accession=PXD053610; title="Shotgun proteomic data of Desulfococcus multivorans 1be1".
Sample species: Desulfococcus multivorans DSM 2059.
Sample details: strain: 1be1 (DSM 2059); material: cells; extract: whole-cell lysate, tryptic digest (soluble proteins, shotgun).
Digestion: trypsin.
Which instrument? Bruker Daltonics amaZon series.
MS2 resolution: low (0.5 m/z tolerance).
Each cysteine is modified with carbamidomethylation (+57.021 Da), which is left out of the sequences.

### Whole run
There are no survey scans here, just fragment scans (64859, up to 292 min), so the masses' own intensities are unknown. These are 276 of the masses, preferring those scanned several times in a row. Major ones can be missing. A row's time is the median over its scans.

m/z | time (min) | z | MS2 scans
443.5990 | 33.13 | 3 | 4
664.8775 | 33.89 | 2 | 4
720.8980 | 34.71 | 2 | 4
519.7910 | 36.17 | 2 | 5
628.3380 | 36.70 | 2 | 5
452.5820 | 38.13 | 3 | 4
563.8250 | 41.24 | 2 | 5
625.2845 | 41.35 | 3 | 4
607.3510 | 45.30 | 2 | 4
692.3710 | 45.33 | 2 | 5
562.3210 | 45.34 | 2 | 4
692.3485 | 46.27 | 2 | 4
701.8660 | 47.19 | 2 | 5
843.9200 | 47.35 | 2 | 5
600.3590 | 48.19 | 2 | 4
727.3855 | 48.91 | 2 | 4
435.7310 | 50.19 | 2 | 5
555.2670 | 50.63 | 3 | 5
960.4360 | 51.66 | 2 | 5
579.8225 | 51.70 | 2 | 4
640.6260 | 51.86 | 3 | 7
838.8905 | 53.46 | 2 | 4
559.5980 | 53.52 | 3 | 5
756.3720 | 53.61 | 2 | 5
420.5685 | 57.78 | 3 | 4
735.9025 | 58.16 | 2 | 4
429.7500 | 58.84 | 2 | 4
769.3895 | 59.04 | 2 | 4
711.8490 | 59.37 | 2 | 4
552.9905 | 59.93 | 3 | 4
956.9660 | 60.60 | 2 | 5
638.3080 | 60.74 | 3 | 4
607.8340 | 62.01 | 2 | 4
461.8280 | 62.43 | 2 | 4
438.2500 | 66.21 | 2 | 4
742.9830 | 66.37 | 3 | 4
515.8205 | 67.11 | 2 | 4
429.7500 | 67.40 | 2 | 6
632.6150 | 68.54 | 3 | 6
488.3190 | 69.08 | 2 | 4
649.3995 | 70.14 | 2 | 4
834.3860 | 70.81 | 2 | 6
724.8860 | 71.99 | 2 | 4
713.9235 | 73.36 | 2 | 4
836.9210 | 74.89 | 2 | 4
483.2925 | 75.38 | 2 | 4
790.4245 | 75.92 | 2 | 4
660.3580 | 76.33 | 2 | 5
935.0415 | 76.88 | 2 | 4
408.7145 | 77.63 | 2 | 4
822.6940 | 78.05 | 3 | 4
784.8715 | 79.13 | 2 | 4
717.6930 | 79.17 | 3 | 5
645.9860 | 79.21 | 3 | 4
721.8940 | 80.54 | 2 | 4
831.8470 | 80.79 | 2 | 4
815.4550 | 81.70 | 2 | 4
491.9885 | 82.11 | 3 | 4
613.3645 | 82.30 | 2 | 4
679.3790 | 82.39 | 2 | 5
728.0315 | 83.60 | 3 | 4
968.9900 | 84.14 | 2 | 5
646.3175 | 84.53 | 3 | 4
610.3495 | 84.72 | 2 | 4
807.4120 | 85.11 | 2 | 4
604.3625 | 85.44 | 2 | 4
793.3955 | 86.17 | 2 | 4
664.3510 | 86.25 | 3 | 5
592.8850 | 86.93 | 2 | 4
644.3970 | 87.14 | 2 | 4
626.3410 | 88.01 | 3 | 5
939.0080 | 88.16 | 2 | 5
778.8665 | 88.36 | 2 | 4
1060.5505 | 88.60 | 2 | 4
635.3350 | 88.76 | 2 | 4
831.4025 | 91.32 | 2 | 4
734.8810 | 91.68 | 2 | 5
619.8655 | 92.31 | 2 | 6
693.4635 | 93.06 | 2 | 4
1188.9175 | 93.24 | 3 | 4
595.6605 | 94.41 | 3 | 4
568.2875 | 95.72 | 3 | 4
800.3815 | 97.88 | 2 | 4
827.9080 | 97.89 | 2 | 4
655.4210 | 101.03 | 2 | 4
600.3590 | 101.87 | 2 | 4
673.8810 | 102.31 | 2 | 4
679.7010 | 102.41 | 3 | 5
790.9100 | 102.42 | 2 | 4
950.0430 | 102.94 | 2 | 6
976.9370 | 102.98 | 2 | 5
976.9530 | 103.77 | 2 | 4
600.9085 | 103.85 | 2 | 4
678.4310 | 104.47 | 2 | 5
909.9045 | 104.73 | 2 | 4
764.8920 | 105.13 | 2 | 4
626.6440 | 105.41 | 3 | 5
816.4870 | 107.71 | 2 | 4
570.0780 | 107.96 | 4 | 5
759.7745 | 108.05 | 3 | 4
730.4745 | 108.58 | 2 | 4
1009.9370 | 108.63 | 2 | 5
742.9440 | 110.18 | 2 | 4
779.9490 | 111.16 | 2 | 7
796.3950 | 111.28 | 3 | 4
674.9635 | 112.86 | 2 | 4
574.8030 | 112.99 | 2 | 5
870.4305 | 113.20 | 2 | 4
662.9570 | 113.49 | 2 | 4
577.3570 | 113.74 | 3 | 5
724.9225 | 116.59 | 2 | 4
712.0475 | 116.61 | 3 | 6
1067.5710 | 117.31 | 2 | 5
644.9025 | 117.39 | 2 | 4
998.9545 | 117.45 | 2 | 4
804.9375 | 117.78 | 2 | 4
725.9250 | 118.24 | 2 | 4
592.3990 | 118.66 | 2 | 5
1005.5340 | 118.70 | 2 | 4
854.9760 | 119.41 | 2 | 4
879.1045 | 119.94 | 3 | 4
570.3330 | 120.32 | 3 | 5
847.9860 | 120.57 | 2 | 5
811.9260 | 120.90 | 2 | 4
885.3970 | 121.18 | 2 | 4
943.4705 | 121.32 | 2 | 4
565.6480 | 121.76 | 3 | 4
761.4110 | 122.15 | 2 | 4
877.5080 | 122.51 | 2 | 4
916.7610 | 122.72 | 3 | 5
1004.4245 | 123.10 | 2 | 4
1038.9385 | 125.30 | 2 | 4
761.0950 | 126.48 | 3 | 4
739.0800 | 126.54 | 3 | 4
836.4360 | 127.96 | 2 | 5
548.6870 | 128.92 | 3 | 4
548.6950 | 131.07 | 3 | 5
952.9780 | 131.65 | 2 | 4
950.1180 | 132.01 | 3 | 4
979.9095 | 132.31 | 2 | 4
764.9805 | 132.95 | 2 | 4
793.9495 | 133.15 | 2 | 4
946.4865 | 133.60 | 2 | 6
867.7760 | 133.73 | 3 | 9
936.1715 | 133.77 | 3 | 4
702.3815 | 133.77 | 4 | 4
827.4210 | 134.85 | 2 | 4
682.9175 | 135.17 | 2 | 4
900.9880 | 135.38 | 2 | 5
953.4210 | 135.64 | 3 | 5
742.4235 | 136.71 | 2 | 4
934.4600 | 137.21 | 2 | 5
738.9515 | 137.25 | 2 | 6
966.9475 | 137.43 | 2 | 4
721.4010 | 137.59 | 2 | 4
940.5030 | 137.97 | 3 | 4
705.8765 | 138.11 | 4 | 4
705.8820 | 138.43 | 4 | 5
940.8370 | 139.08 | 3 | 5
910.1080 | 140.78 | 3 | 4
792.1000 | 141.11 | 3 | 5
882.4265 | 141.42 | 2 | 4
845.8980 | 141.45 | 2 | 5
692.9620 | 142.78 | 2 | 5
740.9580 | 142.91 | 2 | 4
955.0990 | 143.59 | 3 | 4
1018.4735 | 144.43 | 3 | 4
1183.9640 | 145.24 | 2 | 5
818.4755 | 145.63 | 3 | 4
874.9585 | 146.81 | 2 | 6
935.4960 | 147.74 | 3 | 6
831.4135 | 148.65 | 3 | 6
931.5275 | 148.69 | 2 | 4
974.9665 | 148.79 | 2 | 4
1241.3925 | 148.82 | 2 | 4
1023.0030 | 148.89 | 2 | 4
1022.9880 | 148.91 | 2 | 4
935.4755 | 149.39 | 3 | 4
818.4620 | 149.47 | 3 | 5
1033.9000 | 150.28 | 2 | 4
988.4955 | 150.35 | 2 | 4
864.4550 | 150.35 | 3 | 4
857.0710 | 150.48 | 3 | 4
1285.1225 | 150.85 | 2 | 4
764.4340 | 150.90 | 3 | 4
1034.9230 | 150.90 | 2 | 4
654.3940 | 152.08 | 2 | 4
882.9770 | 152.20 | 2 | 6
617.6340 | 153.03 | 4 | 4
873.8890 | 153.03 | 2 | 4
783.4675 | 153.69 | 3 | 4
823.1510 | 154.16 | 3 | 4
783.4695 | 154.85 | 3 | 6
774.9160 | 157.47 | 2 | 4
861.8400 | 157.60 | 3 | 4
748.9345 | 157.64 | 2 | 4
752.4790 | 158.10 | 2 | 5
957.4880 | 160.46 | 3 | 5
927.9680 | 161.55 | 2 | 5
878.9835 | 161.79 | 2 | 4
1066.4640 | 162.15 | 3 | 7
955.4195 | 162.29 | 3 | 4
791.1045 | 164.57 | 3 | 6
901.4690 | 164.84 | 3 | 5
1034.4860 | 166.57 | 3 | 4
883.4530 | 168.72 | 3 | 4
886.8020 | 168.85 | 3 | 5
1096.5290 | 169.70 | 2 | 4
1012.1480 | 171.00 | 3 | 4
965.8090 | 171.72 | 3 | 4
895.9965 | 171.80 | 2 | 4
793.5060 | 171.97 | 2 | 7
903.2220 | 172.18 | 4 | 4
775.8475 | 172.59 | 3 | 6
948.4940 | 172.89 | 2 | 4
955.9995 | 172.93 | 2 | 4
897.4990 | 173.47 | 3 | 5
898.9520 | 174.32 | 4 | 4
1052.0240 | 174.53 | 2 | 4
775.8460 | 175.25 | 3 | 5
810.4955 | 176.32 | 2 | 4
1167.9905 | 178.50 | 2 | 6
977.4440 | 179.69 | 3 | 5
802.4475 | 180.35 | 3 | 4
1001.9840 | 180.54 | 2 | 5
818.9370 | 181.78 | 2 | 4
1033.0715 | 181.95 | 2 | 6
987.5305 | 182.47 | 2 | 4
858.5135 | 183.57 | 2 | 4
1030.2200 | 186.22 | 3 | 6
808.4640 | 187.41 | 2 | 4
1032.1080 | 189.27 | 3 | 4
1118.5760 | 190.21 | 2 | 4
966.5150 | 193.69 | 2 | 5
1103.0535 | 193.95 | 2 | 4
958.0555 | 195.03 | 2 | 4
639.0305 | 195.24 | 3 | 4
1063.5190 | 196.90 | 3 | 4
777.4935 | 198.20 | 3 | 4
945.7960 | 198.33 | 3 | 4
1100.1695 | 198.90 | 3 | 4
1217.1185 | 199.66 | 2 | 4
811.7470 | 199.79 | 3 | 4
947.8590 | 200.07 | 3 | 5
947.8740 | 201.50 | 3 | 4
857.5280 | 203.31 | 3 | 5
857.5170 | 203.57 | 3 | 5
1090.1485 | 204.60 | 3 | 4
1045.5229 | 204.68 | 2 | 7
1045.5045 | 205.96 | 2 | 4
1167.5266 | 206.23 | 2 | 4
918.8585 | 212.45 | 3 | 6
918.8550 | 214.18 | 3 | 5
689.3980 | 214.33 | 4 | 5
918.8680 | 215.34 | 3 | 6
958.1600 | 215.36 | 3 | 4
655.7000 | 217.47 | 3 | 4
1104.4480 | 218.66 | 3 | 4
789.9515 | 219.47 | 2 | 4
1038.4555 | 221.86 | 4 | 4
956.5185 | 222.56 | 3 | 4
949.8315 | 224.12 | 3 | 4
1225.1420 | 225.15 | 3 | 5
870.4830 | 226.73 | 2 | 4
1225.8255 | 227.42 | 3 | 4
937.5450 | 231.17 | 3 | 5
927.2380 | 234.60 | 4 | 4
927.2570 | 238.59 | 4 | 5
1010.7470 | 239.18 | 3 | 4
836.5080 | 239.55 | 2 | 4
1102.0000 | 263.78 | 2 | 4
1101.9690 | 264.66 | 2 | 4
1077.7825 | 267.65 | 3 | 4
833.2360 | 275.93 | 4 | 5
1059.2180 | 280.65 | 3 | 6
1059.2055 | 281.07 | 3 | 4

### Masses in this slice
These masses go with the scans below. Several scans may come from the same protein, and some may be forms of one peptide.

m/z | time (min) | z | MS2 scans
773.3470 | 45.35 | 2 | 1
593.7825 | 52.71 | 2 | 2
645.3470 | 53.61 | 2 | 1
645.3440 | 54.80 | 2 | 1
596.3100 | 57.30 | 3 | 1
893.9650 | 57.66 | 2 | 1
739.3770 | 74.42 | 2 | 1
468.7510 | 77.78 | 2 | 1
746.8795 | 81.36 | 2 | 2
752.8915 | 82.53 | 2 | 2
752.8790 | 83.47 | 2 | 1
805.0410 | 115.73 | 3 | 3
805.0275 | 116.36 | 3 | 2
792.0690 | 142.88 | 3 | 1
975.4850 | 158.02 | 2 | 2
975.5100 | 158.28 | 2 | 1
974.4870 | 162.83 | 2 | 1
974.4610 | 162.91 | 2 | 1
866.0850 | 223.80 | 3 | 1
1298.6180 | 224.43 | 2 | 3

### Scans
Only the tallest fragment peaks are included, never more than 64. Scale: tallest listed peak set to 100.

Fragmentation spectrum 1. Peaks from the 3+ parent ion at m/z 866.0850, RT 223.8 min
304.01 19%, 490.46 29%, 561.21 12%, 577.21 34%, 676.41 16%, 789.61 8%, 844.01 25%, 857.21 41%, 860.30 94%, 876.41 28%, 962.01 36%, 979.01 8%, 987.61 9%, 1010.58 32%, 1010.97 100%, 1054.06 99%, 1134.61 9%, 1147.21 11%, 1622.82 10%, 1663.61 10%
Matched peaks: 304.01 -> y2; 490.46 -> y4; 577.21 -> y5; 676.41 -> y6; 789.61 -> y7; 1622.82 -> y14; 876.41 -> b15^2+; 1010.97 -> b18^2+; 1054.06 -> b19^2+; 1147.21 -> b21^2+; 860.30 -> parent-H2O^3+
Top hit: IAFEVPDAMIEYELEGIVSDAER (prob. 90%)
From: Trigger factor (tig, S7UND9)

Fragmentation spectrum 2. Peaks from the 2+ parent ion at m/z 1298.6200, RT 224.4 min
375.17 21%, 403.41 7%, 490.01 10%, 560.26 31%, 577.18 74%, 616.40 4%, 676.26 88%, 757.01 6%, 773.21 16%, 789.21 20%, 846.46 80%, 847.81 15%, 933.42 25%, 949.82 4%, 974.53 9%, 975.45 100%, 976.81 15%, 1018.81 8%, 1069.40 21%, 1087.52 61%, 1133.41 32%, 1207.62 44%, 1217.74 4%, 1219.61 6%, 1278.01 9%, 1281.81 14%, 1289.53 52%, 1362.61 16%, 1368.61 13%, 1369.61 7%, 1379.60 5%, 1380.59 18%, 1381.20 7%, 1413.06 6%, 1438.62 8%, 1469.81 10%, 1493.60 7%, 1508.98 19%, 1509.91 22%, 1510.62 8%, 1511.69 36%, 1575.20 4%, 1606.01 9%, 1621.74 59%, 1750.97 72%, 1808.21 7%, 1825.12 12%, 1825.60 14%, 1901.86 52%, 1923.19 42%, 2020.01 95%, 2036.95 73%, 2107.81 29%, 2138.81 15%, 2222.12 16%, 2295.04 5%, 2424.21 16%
Same neutral mass as scan 1, in a different charge state. Shared peaks include scan 1's y4, y5, y6 and y7.
Matched peaks: 375.17 -> y3; 490.01 -> y4; 577.18 -> y5; 676.26 -> y6; 789.21 -> y7; 846.46 -> y8; 975.45 -> y9; 1217.74 -> y11; 1380.59 -> y12; 2036.95 -> y18; 1018.81 -> y18^2+; 1133.41 -> y20^2+; 560.26 -> b5; 974.53 -> b9; 1087.52 -> b10; 1379.60 -> b12; 1621.74 -> b14; 1750.97 -> b15; 2020.01 -> b18; 2222.12 -> b20; 1362.61 -> y12-H2O; 1069.40 -> b10-H2O; 1289.53 -> parent-H2O^2+
Top hit: IAFEVPDAMIEYELEGIVSDAER (prob. 99%)
From: Trigger factor (tig, S7UND9)

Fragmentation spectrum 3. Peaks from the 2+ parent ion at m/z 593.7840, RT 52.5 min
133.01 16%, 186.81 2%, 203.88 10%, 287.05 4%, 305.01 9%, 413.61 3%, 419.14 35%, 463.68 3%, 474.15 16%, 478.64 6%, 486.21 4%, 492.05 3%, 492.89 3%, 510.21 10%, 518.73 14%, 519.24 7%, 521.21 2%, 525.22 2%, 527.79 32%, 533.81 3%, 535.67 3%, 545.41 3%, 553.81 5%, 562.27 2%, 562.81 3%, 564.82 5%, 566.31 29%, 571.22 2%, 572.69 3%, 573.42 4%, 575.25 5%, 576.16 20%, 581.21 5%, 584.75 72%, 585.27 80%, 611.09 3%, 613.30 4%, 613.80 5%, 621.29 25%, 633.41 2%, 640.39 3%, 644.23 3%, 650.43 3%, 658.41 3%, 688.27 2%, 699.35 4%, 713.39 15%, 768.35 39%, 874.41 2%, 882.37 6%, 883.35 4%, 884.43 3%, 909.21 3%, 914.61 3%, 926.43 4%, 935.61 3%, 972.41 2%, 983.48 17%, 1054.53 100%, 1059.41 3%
Matched peaks: 133.01 -> y1; 203.88 -> y2; 305.01 -> y3; 419.14 -> y4; 566.31 -> y5; 713.39 -> y6; 474.15 -> b4; 621.29 -> b5; 768.35 -> b6; 882.37 -> b7; 983.48 -> b8; 1054.53 -> b9; 527.79 -> b9^2+; 287.05 -> y3-H2O; 518.73 -> b9-H2O^2+; 584.75 -> parent-H2O^2+
Top hit: KSEEFFNTAN (prob. 99%)
From: Phasin family protein (dsmv_3606, S7UJP5)

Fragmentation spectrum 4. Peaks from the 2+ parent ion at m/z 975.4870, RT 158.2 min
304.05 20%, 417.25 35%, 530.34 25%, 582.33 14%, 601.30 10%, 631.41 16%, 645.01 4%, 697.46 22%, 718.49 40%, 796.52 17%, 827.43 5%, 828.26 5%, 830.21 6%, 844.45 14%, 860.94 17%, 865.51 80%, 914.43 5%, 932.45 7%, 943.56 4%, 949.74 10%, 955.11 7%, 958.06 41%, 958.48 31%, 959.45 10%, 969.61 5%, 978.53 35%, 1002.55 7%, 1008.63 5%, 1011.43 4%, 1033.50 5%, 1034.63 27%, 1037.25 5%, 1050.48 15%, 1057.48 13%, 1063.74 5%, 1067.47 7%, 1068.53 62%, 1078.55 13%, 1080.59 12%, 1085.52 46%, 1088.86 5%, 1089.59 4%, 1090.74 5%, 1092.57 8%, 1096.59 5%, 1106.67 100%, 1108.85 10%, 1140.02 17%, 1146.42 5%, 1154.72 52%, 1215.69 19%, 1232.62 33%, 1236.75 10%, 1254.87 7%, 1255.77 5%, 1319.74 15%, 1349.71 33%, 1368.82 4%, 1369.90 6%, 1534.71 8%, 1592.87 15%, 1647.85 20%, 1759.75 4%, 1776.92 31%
Matched peaks: 304.05 -> y2; 417.25 -> y3; 530.34 -> y4; 631.41 -> y5; 718.49 -> y6; 865.51 -> y7; 978.53 -> y8; 1106.67 -> y9; 1349.71 -> y11; 796.52 -> y13^2+; 860.94 -> y14^2+; 601.30 -> b5; 844.45 -> b7; 1085.52 -> b9; 1232.62 -> b10; 1319.74 -> b11; 1089.59 -> y9-NH3; 697.46 -> b6-H2O; 827.43 -> b7-NH3; 1067.47 -> b9-H2O; 1068.53 -> b9-NH3; 1215.69 -> b10-NH3; 1057.48 -> a9
Top hit: TEQELNEQIFSTLLER (prob. 99%)
From: Trigger factor (tig, S7UND9)

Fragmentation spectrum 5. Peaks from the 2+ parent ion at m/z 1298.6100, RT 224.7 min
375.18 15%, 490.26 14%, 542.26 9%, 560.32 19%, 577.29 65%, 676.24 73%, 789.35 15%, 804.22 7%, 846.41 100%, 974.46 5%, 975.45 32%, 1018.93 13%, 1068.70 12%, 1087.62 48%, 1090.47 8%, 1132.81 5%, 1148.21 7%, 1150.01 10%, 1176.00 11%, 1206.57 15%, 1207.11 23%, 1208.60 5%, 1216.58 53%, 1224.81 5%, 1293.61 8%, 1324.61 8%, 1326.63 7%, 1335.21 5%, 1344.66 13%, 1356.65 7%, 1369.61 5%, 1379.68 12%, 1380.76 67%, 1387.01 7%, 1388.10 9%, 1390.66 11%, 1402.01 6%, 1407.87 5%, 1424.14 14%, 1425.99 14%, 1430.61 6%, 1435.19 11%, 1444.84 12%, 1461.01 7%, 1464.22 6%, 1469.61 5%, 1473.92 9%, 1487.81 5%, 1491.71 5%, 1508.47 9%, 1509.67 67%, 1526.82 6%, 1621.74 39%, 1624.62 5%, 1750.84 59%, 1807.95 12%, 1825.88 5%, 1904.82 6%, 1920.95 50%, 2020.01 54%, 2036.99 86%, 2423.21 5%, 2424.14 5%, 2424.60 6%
The same precursor as scan 2 and at about the same time. Shared peaks include that scan's y5, y6, y7, y8, y9, y12, y18 and y18^2+.
Matched peaks: 375.18 -> y3; 490.26 -> y4; 577.29 -> y5; 676.24 -> y6; 789.35 -> y7; 846.41 -> y8; 975.45 -> y9; 1380.76 -> y12; 1509.67 -> y13; 2036.99 -> y18; 1018.93 -> y18^2+; 1068.70 -> y19^2+; 1206.57 -> y21^2+; 560.32 -> b5; 974.46 -> b9; 1087.62 -> b10; 1216.58 -> b11; 1379.68 -> b12; 1621.74 -> b14; 1750.84 -> b15; 1807.95 -> b16; 1920.95 -> b17; 2020.01 -> b18; 1491.71 -> y13-H2O; 542.26 -> b5-H2O
Top hit: IAFEVPDAMIEYELEGIVSDAER (prob. 99%)
From: Trigger factor (tig, S7UND9)

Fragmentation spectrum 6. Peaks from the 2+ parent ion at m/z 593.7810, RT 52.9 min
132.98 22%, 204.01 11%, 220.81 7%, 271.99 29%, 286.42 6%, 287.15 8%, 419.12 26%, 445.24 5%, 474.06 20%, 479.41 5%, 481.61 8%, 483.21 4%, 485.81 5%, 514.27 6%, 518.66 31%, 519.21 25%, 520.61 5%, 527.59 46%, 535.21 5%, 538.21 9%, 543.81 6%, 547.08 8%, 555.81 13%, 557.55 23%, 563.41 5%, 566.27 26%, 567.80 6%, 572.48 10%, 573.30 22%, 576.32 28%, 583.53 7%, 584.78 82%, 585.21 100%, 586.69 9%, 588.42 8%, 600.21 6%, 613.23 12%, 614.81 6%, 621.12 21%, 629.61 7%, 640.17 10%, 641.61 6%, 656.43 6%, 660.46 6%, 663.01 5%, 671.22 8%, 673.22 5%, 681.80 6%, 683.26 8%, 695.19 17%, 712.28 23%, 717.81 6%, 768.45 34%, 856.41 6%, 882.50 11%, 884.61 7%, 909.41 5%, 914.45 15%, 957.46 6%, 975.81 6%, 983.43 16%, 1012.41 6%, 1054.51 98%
Same precursor as scan 3 and at about the same time. Recurring here: that scan's b7, b8, b9, b9^2+, y1, y2, y4 and y5.
Matched peaks: 132.98 -> y1; 204.01 -> y2; 419.12 -> y4; 566.27 -> y5; 474.06 -> b4; 621.12 -> b5; 768.45 -> b6; 882.50 -> b7; 983.43 -> b8; 1054.51 -> b9; 527.59 -> b9^2+; 287.15 -> y3-H2O; 695.19 -> y6-H2O; 585.21 -> parent-H2O^2+
Top hit: KSEEFFNTAN (prob. 99%)
From: Phasin family protein (dsmv_3606, S7UJP5)

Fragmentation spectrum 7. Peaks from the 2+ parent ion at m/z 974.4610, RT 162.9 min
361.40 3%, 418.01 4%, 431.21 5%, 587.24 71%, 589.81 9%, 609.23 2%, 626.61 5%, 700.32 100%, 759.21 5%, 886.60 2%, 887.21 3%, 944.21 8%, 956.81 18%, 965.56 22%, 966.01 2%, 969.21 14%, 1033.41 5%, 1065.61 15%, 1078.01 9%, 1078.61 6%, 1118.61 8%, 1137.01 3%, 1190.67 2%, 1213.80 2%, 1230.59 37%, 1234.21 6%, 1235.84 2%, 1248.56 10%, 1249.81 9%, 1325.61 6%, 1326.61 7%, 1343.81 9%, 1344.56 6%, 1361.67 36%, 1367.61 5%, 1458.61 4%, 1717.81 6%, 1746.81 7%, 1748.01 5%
Matched peaks: 361.40 -> y3; 587.24 -> y5; 700.32 -> y6; 886.60 -> y7; 418.01 -> b4; 759.21 -> b7; 1248.56 -> b11; 1361.67 -> b12; 1458.61 -> b13; 944.21 -> b9-NH3; 1230.59 -> b11-H2O; 1343.81 -> b12-H2O; 965.56 -> parent-H2O^2+
Top hit: TTNTLIDMATWLPEEGR (prob. 90%)
From: Phasin family protein (dsmv_3606, S7UJP5)

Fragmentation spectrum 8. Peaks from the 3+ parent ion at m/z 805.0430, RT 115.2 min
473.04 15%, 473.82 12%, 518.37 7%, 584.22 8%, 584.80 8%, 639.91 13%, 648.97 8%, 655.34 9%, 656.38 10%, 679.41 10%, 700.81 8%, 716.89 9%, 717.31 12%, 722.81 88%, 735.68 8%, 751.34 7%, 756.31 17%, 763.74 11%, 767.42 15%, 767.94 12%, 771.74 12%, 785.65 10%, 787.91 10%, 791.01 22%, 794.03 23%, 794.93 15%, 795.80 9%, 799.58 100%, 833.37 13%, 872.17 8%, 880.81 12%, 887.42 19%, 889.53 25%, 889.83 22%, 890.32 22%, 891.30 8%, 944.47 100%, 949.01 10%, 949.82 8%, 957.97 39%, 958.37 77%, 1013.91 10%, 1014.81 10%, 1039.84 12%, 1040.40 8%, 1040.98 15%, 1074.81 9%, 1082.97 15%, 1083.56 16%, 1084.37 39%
Matched peaks: 518.37 -> y4; 655.34 -> y5; 756.31 -> y6; 887.42 -> y7; 944.47 -> y8; 889.53 -> y15^2+; 958.37 -> y16^2+; 1039.84 -> y17^2+; 1082.97 -> y18^2+; 735.68 -> b12^2+; 763.74 -> b13^2+; 648.97 -> y11-H2O^2+
Top hit: TFSYHNMSMEQIGMTHETLR (prob. 90%)
From: Trigger factor (tig, S7UND9)

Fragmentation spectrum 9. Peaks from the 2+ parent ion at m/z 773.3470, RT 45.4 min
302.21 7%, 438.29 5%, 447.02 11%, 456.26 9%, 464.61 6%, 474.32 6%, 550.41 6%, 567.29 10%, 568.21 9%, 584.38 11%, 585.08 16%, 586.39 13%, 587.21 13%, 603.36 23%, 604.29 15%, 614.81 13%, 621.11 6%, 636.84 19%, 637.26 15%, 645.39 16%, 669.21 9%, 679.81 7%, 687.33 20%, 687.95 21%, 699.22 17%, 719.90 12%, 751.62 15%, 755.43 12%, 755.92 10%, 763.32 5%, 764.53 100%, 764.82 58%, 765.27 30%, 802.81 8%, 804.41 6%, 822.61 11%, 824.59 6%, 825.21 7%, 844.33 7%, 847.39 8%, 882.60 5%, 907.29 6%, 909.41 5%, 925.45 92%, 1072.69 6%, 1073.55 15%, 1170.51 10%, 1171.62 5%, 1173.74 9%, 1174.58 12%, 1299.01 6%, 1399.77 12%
Matched peaks: 447.02 -> y4; 584.38 -> y5; 699.22 -> y6; 925.45 -> y8; 1072.69 -> y9; 1173.74 -> y10; 636.84 -> y11^2+; 687.33 -> y12^2+; 474.32 -> b5; 847.39 -> b8; 550.41 -> b10^2+; 1170.51 -> b11; 1399.77 -> b13; 567.29 -> y5-NH3; 907.29 -> y8-H2O; 456.26 -> b5-H2O; 603.36 -> b6-H2O; 764.53 -> parent-H2O^2+; 1171.62 -> b11 M+1
Top hit: TATVTFPEDHANDK (prob. 99%)
From: Trigger factor (tig, S7UND9)

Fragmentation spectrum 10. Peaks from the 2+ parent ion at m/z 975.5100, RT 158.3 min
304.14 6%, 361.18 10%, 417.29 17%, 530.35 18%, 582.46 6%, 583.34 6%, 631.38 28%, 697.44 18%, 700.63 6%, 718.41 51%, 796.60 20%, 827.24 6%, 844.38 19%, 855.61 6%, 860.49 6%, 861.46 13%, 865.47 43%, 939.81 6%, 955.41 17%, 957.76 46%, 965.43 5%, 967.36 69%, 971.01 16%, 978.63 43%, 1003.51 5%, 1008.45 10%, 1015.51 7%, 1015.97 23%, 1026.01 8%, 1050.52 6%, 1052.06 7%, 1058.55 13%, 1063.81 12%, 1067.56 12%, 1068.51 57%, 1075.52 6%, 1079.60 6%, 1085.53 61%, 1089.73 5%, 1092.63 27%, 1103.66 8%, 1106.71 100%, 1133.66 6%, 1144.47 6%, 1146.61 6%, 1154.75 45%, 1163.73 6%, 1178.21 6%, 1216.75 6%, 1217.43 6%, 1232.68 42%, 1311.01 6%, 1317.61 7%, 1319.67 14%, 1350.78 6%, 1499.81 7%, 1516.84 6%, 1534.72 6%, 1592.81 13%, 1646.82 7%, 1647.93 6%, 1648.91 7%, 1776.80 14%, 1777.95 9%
Same precursor as scan 4 and at about the same time. The peaks in common include that scan's y4, y5, y6, y7, y8, y9, y13^2+ and y14^2+.
Matched peaks: 304.14 -> y2; 417.29 -> y3; 530.35 -> y4; 631.38 -> y5; 718.41 -> y6; 865.47 -> y7; 978.63 -> y8; 1106.71 -> y9; 796.60 -> y13^2+; 860.49 -> y14^2+; 844.38 -> b7; 1085.53 -> b9; 1232.68 -> b10; 1319.67 -> b11; 1646.82 -> b14; 1089.73 -> y9-NH3; 583.34 -> b5-H2O; 697.44 -> b6-H2O; 827.24 -> b7-NH3; 955.41 -> b8-NH3; 1067.56 -> b9-H2O; 1068.51 -> b9-NH3; 1516.84 -> b13-NH3; 967.36 -> parent-NH3^2+; 1647.93 -> b14 M+1
Top hit: TEQELNEQIFSTLLER (prob. 99%)
From: Trigger factor (tig, S7UND9)

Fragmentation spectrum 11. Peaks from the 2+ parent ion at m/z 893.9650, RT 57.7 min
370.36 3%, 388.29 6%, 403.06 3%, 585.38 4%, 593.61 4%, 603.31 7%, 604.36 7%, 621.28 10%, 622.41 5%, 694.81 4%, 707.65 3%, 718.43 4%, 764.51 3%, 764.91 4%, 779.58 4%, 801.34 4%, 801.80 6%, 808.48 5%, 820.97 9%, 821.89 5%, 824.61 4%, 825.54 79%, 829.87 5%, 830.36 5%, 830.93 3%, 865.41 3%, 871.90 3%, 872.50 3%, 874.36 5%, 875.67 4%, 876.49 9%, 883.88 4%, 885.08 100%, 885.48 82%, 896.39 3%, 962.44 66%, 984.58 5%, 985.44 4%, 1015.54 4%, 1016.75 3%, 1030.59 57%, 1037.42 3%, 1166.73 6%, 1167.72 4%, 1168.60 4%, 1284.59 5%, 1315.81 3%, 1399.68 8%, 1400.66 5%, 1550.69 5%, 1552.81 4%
Compared with scan 9, this peptide measures about 241.24 Da heavier. Shared peaks include that scan's b13. Moved by the same mass: scan 9's y5 to 825.54 (y7 here), y8 to 1166.73 (y10 here).
Matched peaks: 388.29 -> y3; 825.54 -> y7; 1166.73 -> y10; 621.28 -> b6; 718.43 -> b7; 962.44 -> b9; 1284.59 -> b12; 1399.68 -> b13; 820.97 -> b15^2+; 370.36 -> y3-H2O; 808.48 -> y7-NH3; 603.31 -> b6-H2O; 885.08 -> parent-H2O^2+; 622.41 -> b6 M+1; 1167.72 -> y10 M+1; 1400.66 -> b13 M+1
Top hit: TATVTFPEDHANDKLK (prob. 85%)
From: Trigger factor (tig, S7UND9)

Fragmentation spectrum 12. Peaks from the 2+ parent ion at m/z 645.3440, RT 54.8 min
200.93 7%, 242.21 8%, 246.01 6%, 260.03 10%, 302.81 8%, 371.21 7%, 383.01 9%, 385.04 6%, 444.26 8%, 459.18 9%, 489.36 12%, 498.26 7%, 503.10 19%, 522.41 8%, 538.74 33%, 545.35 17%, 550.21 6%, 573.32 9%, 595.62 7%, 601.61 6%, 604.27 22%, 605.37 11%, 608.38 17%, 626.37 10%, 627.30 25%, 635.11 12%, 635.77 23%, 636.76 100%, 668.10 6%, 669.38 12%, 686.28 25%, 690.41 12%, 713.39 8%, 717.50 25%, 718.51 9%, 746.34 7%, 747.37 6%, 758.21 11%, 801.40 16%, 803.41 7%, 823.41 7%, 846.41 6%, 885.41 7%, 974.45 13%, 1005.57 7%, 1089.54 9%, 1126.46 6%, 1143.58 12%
Matched peaks: 260.03 -> y2; 489.36 -> y4; 604.27 -> y5; 302.81 -> y5^2+; 717.50 -> y6; 846.41 -> y7; 974.45 -> y8; 1089.54 -> y9; 200.93 -> b2; 444.26 -> b4; 573.32 -> b5; 686.28 -> b6; 801.40 -> b7; 1143.58 -> b10; 242.21 -> y2-H2O; 371.21 -> y3-NH3; 669.38 -> b6-NH3; 885.41 -> b8-NH3; 1126.46 -> b10-NH3; 545.35 -> y9^2+ or a5; 636.76 -> parent-H2O^2+; 605.37 -> y5 M+1; 718.51 -> y6 M+1
Top hit: VTDQEIDTQLK (prob. 99%)
From: Trigger factor (tig, S7UND9)

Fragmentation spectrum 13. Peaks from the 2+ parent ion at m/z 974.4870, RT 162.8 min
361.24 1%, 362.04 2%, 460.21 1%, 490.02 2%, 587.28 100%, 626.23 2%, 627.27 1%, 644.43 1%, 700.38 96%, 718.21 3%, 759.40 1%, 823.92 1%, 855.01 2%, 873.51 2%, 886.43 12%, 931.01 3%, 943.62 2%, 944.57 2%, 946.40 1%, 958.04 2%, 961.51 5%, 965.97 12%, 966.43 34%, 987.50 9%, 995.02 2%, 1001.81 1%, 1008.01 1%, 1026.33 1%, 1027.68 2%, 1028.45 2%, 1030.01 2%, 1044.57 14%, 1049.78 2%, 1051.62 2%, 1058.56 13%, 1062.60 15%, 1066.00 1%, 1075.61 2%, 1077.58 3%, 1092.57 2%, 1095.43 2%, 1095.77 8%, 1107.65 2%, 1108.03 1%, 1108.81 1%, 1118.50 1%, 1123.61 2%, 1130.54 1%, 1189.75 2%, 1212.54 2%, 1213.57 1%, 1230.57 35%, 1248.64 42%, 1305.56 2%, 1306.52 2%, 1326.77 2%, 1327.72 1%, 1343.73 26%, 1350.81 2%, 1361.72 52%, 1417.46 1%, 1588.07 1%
Same precursor as scan 7 and at about the same time. Recurring here: scan 7's b11, b12, y3, y5, y6 and y7.
Matched peaks: 361.24 -> y3; 587.28 -> y5; 700.38 -> y6; 886.43 -> y7; 987.50 -> y8; 1058.56 -> y9; 961.51 -> b9; 1062.60 -> b10; 1248.64 -> b11; 1361.72 -> b12; 943.62 -> b9-H2O; 944.57 -> b9-NH3; 1044.57 -> b10-H2O; 1230.57 -> b11-H2O; 1343.73 -> b12-H2O; 966.43 -> parent-NH3^2+
Top hit: TTNTLIDMATWLPEEGR (prob. 99%)
From: Phasin family protein (dsmv_3606, S7UJP5)

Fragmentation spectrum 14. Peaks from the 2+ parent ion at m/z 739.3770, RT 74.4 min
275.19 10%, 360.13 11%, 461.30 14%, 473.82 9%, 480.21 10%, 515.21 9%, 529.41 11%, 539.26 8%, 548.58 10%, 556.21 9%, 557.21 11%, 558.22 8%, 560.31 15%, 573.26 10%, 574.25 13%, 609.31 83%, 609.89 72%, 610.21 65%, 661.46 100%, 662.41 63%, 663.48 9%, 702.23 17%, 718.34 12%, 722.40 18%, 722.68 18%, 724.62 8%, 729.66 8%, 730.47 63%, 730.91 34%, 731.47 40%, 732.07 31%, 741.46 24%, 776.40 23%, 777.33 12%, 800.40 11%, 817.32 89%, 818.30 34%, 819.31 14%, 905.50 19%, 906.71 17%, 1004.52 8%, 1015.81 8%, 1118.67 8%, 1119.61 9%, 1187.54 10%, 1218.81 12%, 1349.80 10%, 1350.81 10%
Matched peaks: 275.19 -> y2; 461.30 -> y4; 661.46 -> y6; 776.40 -> y7; 905.50 -> y8; 1004.52 -> y9; 1118.67 -> y10; 560.31 -> y10^2+; 609.31 -> y11^2+; 360.13 -> b3; 573.26 -> b5; 702.23 -> b6; 817.32 -> b7; 556.21 -> b5-NH3; 800.40 -> b7-NH3; 730.47 -> parent-H2O^2+; 777.33 -> y7 M+1; 818.30 -> b7 M+1
Top hit: MEVNVEDLSSVKK (prob. 99%)
From: Trigger factor (tig, S7UND9)

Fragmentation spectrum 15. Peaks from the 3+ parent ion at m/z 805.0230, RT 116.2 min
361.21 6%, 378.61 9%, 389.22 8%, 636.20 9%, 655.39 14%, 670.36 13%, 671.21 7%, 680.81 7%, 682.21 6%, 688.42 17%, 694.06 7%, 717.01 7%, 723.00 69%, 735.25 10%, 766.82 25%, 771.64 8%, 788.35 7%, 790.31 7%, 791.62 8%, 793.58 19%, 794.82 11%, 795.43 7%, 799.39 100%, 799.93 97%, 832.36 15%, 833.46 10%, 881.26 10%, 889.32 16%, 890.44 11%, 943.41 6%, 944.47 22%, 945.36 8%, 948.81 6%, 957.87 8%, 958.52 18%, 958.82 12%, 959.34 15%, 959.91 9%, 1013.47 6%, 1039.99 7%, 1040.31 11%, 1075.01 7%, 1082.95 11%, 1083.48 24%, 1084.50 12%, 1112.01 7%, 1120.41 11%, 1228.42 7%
The same precursor as scan 8. Recurring here: scan 8's b12^2+, y5, y8, y15^2+ and y18^2+.
Matched peaks: 389.22 -> y3; 655.39 -> y5; 378.61 -> y6^2+; 944.47 -> y8; 766.82 -> y13^2+; 832.36 -> y14^2+; 889.32 -> y15^2+; 957.87 -> y16^2+; 1082.95 -> y18^2+; 771.64 -> y19^3+; 636.20 -> b5; 881.26 -> b7; 1228.42 -> b10; 735.25 -> b12^2+; 1120.41 -> b19^2+; 799.39 -> parent-H2O^3+; 945.36 -> y8 M+1
Top hit: TFSYHNMSMEQIGMTHETLR (prob. 99%)
From: Trigger factor (tig, S7UND9)

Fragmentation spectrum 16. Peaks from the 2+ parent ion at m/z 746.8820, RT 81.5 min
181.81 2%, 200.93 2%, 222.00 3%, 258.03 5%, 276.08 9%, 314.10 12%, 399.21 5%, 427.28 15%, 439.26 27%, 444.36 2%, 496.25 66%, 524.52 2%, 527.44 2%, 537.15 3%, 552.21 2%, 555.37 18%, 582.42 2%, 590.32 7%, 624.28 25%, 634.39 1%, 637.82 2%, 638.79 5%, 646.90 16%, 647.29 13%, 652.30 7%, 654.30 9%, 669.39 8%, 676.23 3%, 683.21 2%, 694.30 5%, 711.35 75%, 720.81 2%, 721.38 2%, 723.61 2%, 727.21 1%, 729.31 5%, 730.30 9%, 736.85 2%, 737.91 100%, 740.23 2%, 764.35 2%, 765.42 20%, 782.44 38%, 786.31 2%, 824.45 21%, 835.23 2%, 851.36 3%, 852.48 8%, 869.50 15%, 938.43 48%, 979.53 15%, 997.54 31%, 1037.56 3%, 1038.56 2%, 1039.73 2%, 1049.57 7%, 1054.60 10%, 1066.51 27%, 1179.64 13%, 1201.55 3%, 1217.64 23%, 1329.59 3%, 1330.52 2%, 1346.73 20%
Matched peaks: 276.08 -> y2; 439.26 -> y3; 496.25 -> y4; 624.28 -> y5; 711.35 -> y6; 824.45 -> y7; 938.43 -> y8; 1066.51 -> y9; 1179.64 -> y10; 590.32 -> y10^2+; 646.90 -> y11^2+; 314.10 -> b3; 427.28 -> b4; 555.37 -> b5; 669.39 -> b6; 782.44 -> b7; 869.50 -> b8; 997.54 -> b9; 1054.60 -> b10; 1217.64 -> b11; 1346.73 -> b12; 694.30 -> y6-NH3; 1049.57 -> y9-NH3; 637.82 -> y11-H2O^2+; 652.30 -> b6-NH3; 765.42 -> b7-NH3; 851.36 -> b8-H2O; 852.48 -> b8-NH3; 979.53 -> b9-H2O; 1037.56 -> b10-NH3; 1329.59 -> b12-NH3; 399.21 -> a4; 737.91 -> parent-H2O^2+; 1038.56 -> b10-NH3 M+1; 1330.52 -> b12-NH3 M+1
Top hit: AEIIQNLSQGYEK (prob. 99%)
From: Trigger factor (tig, S7UND9)

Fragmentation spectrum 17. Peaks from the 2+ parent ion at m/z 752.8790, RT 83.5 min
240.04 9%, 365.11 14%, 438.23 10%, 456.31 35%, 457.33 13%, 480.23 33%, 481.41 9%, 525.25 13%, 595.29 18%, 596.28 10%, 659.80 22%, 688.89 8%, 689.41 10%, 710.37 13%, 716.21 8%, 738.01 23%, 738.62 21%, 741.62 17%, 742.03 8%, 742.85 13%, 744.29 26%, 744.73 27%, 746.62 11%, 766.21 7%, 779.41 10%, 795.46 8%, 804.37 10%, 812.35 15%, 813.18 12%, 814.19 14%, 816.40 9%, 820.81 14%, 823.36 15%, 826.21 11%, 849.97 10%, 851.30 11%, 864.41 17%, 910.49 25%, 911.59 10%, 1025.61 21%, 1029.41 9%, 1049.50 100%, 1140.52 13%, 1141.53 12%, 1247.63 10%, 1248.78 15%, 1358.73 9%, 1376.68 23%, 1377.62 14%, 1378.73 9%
Matched peaks: 365.11 -> y3; 480.23 -> y4; 595.29 -> y5; 710.37 -> y6; 823.36 -> y7; 1049.50 -> y9; 1247.63 -> y11; 1376.68 -> y12; 688.89 -> y12^2+; 456.31 -> b4; 795.46 -> b7; 910.49 -> b8; 1025.61 -> b9; 1140.52 -> b10; 1358.73 -> b12; 438.23 -> b4-H2O; 525.25 -> y9^2+ or a5; 457.33 -> b4 M+1; 481.41 -> y4 M+1; 911.59 -> b8 M+1; 1141.53 -> b10 M+1; 1377.62 -> y12 M+1
Top hit: KEVVPEIDDDFAK (prob. 99%)
From: Trigger factor (tig, S7UND9)

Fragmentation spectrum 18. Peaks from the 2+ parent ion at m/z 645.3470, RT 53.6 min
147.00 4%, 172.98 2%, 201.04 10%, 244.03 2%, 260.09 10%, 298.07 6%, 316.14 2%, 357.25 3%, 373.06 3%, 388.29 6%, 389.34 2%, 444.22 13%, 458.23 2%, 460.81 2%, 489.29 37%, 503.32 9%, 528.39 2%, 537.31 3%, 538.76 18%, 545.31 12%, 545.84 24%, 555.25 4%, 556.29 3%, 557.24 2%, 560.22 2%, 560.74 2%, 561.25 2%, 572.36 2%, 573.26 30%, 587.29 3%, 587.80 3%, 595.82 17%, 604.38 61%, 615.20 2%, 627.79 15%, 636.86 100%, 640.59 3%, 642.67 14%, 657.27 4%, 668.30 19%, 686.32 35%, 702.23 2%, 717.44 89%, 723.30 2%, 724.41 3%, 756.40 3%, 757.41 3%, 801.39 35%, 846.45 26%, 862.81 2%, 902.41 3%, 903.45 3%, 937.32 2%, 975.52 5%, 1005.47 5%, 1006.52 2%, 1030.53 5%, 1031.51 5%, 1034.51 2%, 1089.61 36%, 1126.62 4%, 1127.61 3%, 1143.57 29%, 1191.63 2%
The same precursor as scan 12. Shared peaks include scan 12's b7, b10, y2, y4, y5, y6, y7 and y9.
Matched peaks: 147.00 -> y1; 260.09 -> y2; 388.29 -> y3; 489.29 -> y4; 604.38 -> y5; 717.44 -> y6; 846.45 -> y7; 1089.61 -> y9; 595.82 -> y10^2+; 201.04 -> b2; 316.14 -> b3; 444.22 -> b4; 573.26 -> b5; 686.32 -> b6; 801.39 -> b7; 902.41 -> b8; 1030.53 -> b9; 1143.57 -> b10; 298.07 -> b3-H2O; 555.25 -> b5-H2O; 668.30 -> b6-H2O; 1126.62 -> b10-NH3; 545.31 -> y9^2+ or a5; 389.34 -> y3 M+1; 1127.61 -> b10-NH3 M+1
Top hit: VTDQEIDTQLK (prob. 99%)
From: Trigger factor (tig, S7UND9)

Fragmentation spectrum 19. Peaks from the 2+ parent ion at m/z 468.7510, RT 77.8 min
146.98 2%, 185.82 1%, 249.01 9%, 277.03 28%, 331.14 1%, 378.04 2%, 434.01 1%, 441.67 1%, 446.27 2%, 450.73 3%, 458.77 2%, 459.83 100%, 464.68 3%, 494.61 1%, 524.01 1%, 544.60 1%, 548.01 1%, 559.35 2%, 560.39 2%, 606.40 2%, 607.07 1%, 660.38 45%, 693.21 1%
Matched peaks: 146.98 -> y1; 559.35 -> y5; 660.38 -> y6; 277.03 -> b2; 249.01 -> a2; 459.83 -> parent-H2O^2+
Top hit: FETLDALK (prob. 85%)
From: Trigger factor (tig, S7UND9)

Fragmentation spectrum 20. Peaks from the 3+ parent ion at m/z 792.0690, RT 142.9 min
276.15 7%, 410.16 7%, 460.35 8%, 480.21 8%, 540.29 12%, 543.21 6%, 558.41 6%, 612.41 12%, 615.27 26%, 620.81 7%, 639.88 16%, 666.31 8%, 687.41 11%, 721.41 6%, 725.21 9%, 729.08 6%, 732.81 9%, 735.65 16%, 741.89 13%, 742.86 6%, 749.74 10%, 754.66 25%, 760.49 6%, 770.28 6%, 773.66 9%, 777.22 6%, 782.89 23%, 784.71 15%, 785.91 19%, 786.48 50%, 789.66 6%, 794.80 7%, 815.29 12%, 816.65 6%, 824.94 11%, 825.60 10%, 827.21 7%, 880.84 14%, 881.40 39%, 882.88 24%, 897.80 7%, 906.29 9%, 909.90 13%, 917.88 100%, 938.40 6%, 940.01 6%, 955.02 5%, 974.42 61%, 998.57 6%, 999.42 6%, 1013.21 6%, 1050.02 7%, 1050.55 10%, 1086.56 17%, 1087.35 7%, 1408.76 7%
Matched peaks: 276.15 -> y2; 666.31 -> y12^2+; 789.66 -> y14^2+; 824.94 -> y15^2+; 882.88 -> y16^2+; 917.88 -> y17^2+; 612.41 -> y17^3+; 974.42 -> y18^2+; 735.65 -> y21^3+; 754.66 -> y22^3+; 540.29 -> b6; 615.27 -> b13^2+; 721.41 -> b15^2+; 749.74 -> b16^2+; 815.29 -> b17^2+; 1050.02 -> b21^2+; 410.16 -> b5-NH3; 786.48 -> parent-H2O^3+
Top hit: IGAGQIADAMDDAIVGMKPDETR (prob. 90%)
From: Trigger factor (tig, S7UND9)

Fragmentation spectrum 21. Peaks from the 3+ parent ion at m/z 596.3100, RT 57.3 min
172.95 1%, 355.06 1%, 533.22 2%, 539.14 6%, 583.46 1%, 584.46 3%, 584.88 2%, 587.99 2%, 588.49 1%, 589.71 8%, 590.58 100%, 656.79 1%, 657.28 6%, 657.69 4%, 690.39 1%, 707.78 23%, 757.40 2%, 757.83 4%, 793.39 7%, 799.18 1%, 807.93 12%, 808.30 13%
Matched peaks: 657.28 -> y11^2+; 707.78 -> y12^2+; 757.83 -> y13^2+; 807.93 -> y14^2+; 539.14 -> y14^3+; 590.58 -> parent-H2O^3+
Top hit: TATVTFPEDHANDKLK (prob. 90%)
From: Trigger factor (tig, S7UND9)

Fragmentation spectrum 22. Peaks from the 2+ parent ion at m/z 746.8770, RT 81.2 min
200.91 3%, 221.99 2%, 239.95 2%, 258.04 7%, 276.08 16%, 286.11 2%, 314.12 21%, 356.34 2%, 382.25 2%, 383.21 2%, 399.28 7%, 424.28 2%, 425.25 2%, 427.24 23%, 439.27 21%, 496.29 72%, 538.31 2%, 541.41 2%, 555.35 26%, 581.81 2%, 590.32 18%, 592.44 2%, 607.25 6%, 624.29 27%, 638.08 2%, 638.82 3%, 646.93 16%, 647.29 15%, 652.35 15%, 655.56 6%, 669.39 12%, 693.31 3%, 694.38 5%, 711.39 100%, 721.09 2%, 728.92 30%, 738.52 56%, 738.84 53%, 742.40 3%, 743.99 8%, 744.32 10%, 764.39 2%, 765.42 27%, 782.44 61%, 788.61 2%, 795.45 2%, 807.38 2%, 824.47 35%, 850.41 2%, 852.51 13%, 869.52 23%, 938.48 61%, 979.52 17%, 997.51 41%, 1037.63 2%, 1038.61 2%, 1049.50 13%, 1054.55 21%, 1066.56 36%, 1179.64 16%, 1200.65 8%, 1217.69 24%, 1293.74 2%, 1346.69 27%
Same precursor as scan 16 and at about the same time. Recurring here: that scan's y5, y6, y7, y8, y9, y10, y10^2+ and y11^2+.
Matched peaks: 276.08 -> y2; 439.27 -> y3; 496.29 -> y4; 624.29 -> y5; 711.39 -> y6; 824.47 -> y7; 938.48 -> y8; 1066.56 -> y9; 1179.64 -> y10; 590.32 -> y10^2+; 646.93 -> y11^2+; 314.12 -> b3; 427.24 -> b4; 555.35 -> b5; 669.39 -> b6; 782.44 -> b7; 869.52 -> b8; 997.51 -> b9; 1054.55 -> b10; 1217.69 -> b11; 1346.69 -> b12; 258.04 -> y2-H2O; 607.25 -> y5-NH3; 693.31 -> y6-H2O; 694.38 -> y6-NH3; 807.38 -> y7-NH3; 1049.50 -> y9-NH3; 538.31 -> b5-NH3; 652.35 -> b6-NH3; 765.42 -> b7-NH3; 852.51 -> b8-NH3; 979.52 -> b9-H2O; 1200.65 -> b11-NH3; 286.11 -> a3; 399.28 -> a4; 738.84 -> parent-NH3^2+
Top hit: AEIIQNLSQGYEK (prob. 99%)
From: Trigger factor (tig, S7UND9)

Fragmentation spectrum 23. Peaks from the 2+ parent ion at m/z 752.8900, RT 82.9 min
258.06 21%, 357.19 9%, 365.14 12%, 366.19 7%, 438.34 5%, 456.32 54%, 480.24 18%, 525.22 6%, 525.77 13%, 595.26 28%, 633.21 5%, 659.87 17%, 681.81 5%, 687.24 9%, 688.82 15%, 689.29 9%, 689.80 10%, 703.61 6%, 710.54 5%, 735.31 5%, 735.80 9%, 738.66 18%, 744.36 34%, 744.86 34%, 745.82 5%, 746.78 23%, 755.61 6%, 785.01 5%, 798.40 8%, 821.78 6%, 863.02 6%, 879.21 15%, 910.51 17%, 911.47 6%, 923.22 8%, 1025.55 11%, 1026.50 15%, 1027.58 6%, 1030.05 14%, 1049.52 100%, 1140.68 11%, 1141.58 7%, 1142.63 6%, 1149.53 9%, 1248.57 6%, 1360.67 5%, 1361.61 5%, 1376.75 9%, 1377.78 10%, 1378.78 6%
The same precursor as scan 17. Recurring here: that scan's b9, b10, y3, y4, y5, y9, y12 and y12^2+.
Matched peaks: 365.14 -> y3; 480.24 -> y4; 595.26 -> y5; 1049.52 -> y9; 1376.75 -> y12; 688.82 -> y12^2+; 258.06 -> b2; 357.19 -> b3; 456.32 -> b4; 910.51 -> b8; 1025.55 -> b9; 1140.68 -> b10; 438.34 -> b4-H2O; 744.36 -> parent-H2O^2+; 744.86 -> parent-NH3^2+; 911.47 -> b8 M+1; 1141.58 -> b10 M+1
Top hit: KEVVPEIDDDFAK (prob. 99%)
From: Trigger factor (tig, S7UND9)

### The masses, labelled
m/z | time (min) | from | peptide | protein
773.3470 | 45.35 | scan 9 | TATVTFPEDHANDK | tig
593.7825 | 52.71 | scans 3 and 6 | KSEEFFNTAN | Phasin family protein (S7UJP5)
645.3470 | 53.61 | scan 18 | VTDQEIDTQLK | tig
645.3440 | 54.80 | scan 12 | VTDQEIDTQLK | tig
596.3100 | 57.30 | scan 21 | TATVTFPEDHANDKLK | tig
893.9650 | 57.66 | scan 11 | TATVTFPEDHANDKLK | tig
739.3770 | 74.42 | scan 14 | MEVNVEDLSSVKK | tig
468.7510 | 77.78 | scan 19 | FETLDALK | tig
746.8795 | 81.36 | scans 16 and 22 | AEIIQNLSQGYEK | tig
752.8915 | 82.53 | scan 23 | KEVVPEIDDDFAK | tig
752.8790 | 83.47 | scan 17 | KEVVPEIDDDFAK | tig
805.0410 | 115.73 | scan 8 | TFSYHNMSMEQIGMTHETLR | tig
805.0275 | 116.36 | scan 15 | TFSYHNMSMEQIGMTHETLR | tig
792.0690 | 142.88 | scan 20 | IGAGQIADAMDDAIVGMKPDETR | tig
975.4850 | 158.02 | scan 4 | TEQELNEQIFSTLLER | tig
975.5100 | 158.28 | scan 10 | TEQELNEQIFSTLLER | tig
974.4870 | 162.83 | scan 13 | TTNTLIDMATWLPEEGR | Phasin family protein (S7UJP5)
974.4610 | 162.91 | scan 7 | TTNTLIDMATWLPEEGR | Phasin family protein (S7UJP5)
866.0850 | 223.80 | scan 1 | IAFEVPDAMIEYELEGIVSDAER | tig
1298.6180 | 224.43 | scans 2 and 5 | IAFEVPDAMIEYELEGIVSDAER | tig

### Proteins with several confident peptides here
- Scans 1, 2, 4, 5, 8, 9, 10, 11, 12, 14, 15, 16, 17, 18, 19, 20, 21, 22 and 23: 11 peptides of Trigger factor (tig, S7UND9). These scans cover residues 1-13, 132-142, 192-230, 245-257, 262-282 and 284-342 of its 443 residues.
- Scans 3, 6, 7 and 13: 2 peptides of Phasin family protein (dsmv_3606, S7UJP5). These scans cover residues 35-51 and 78-87 of its 87 residues.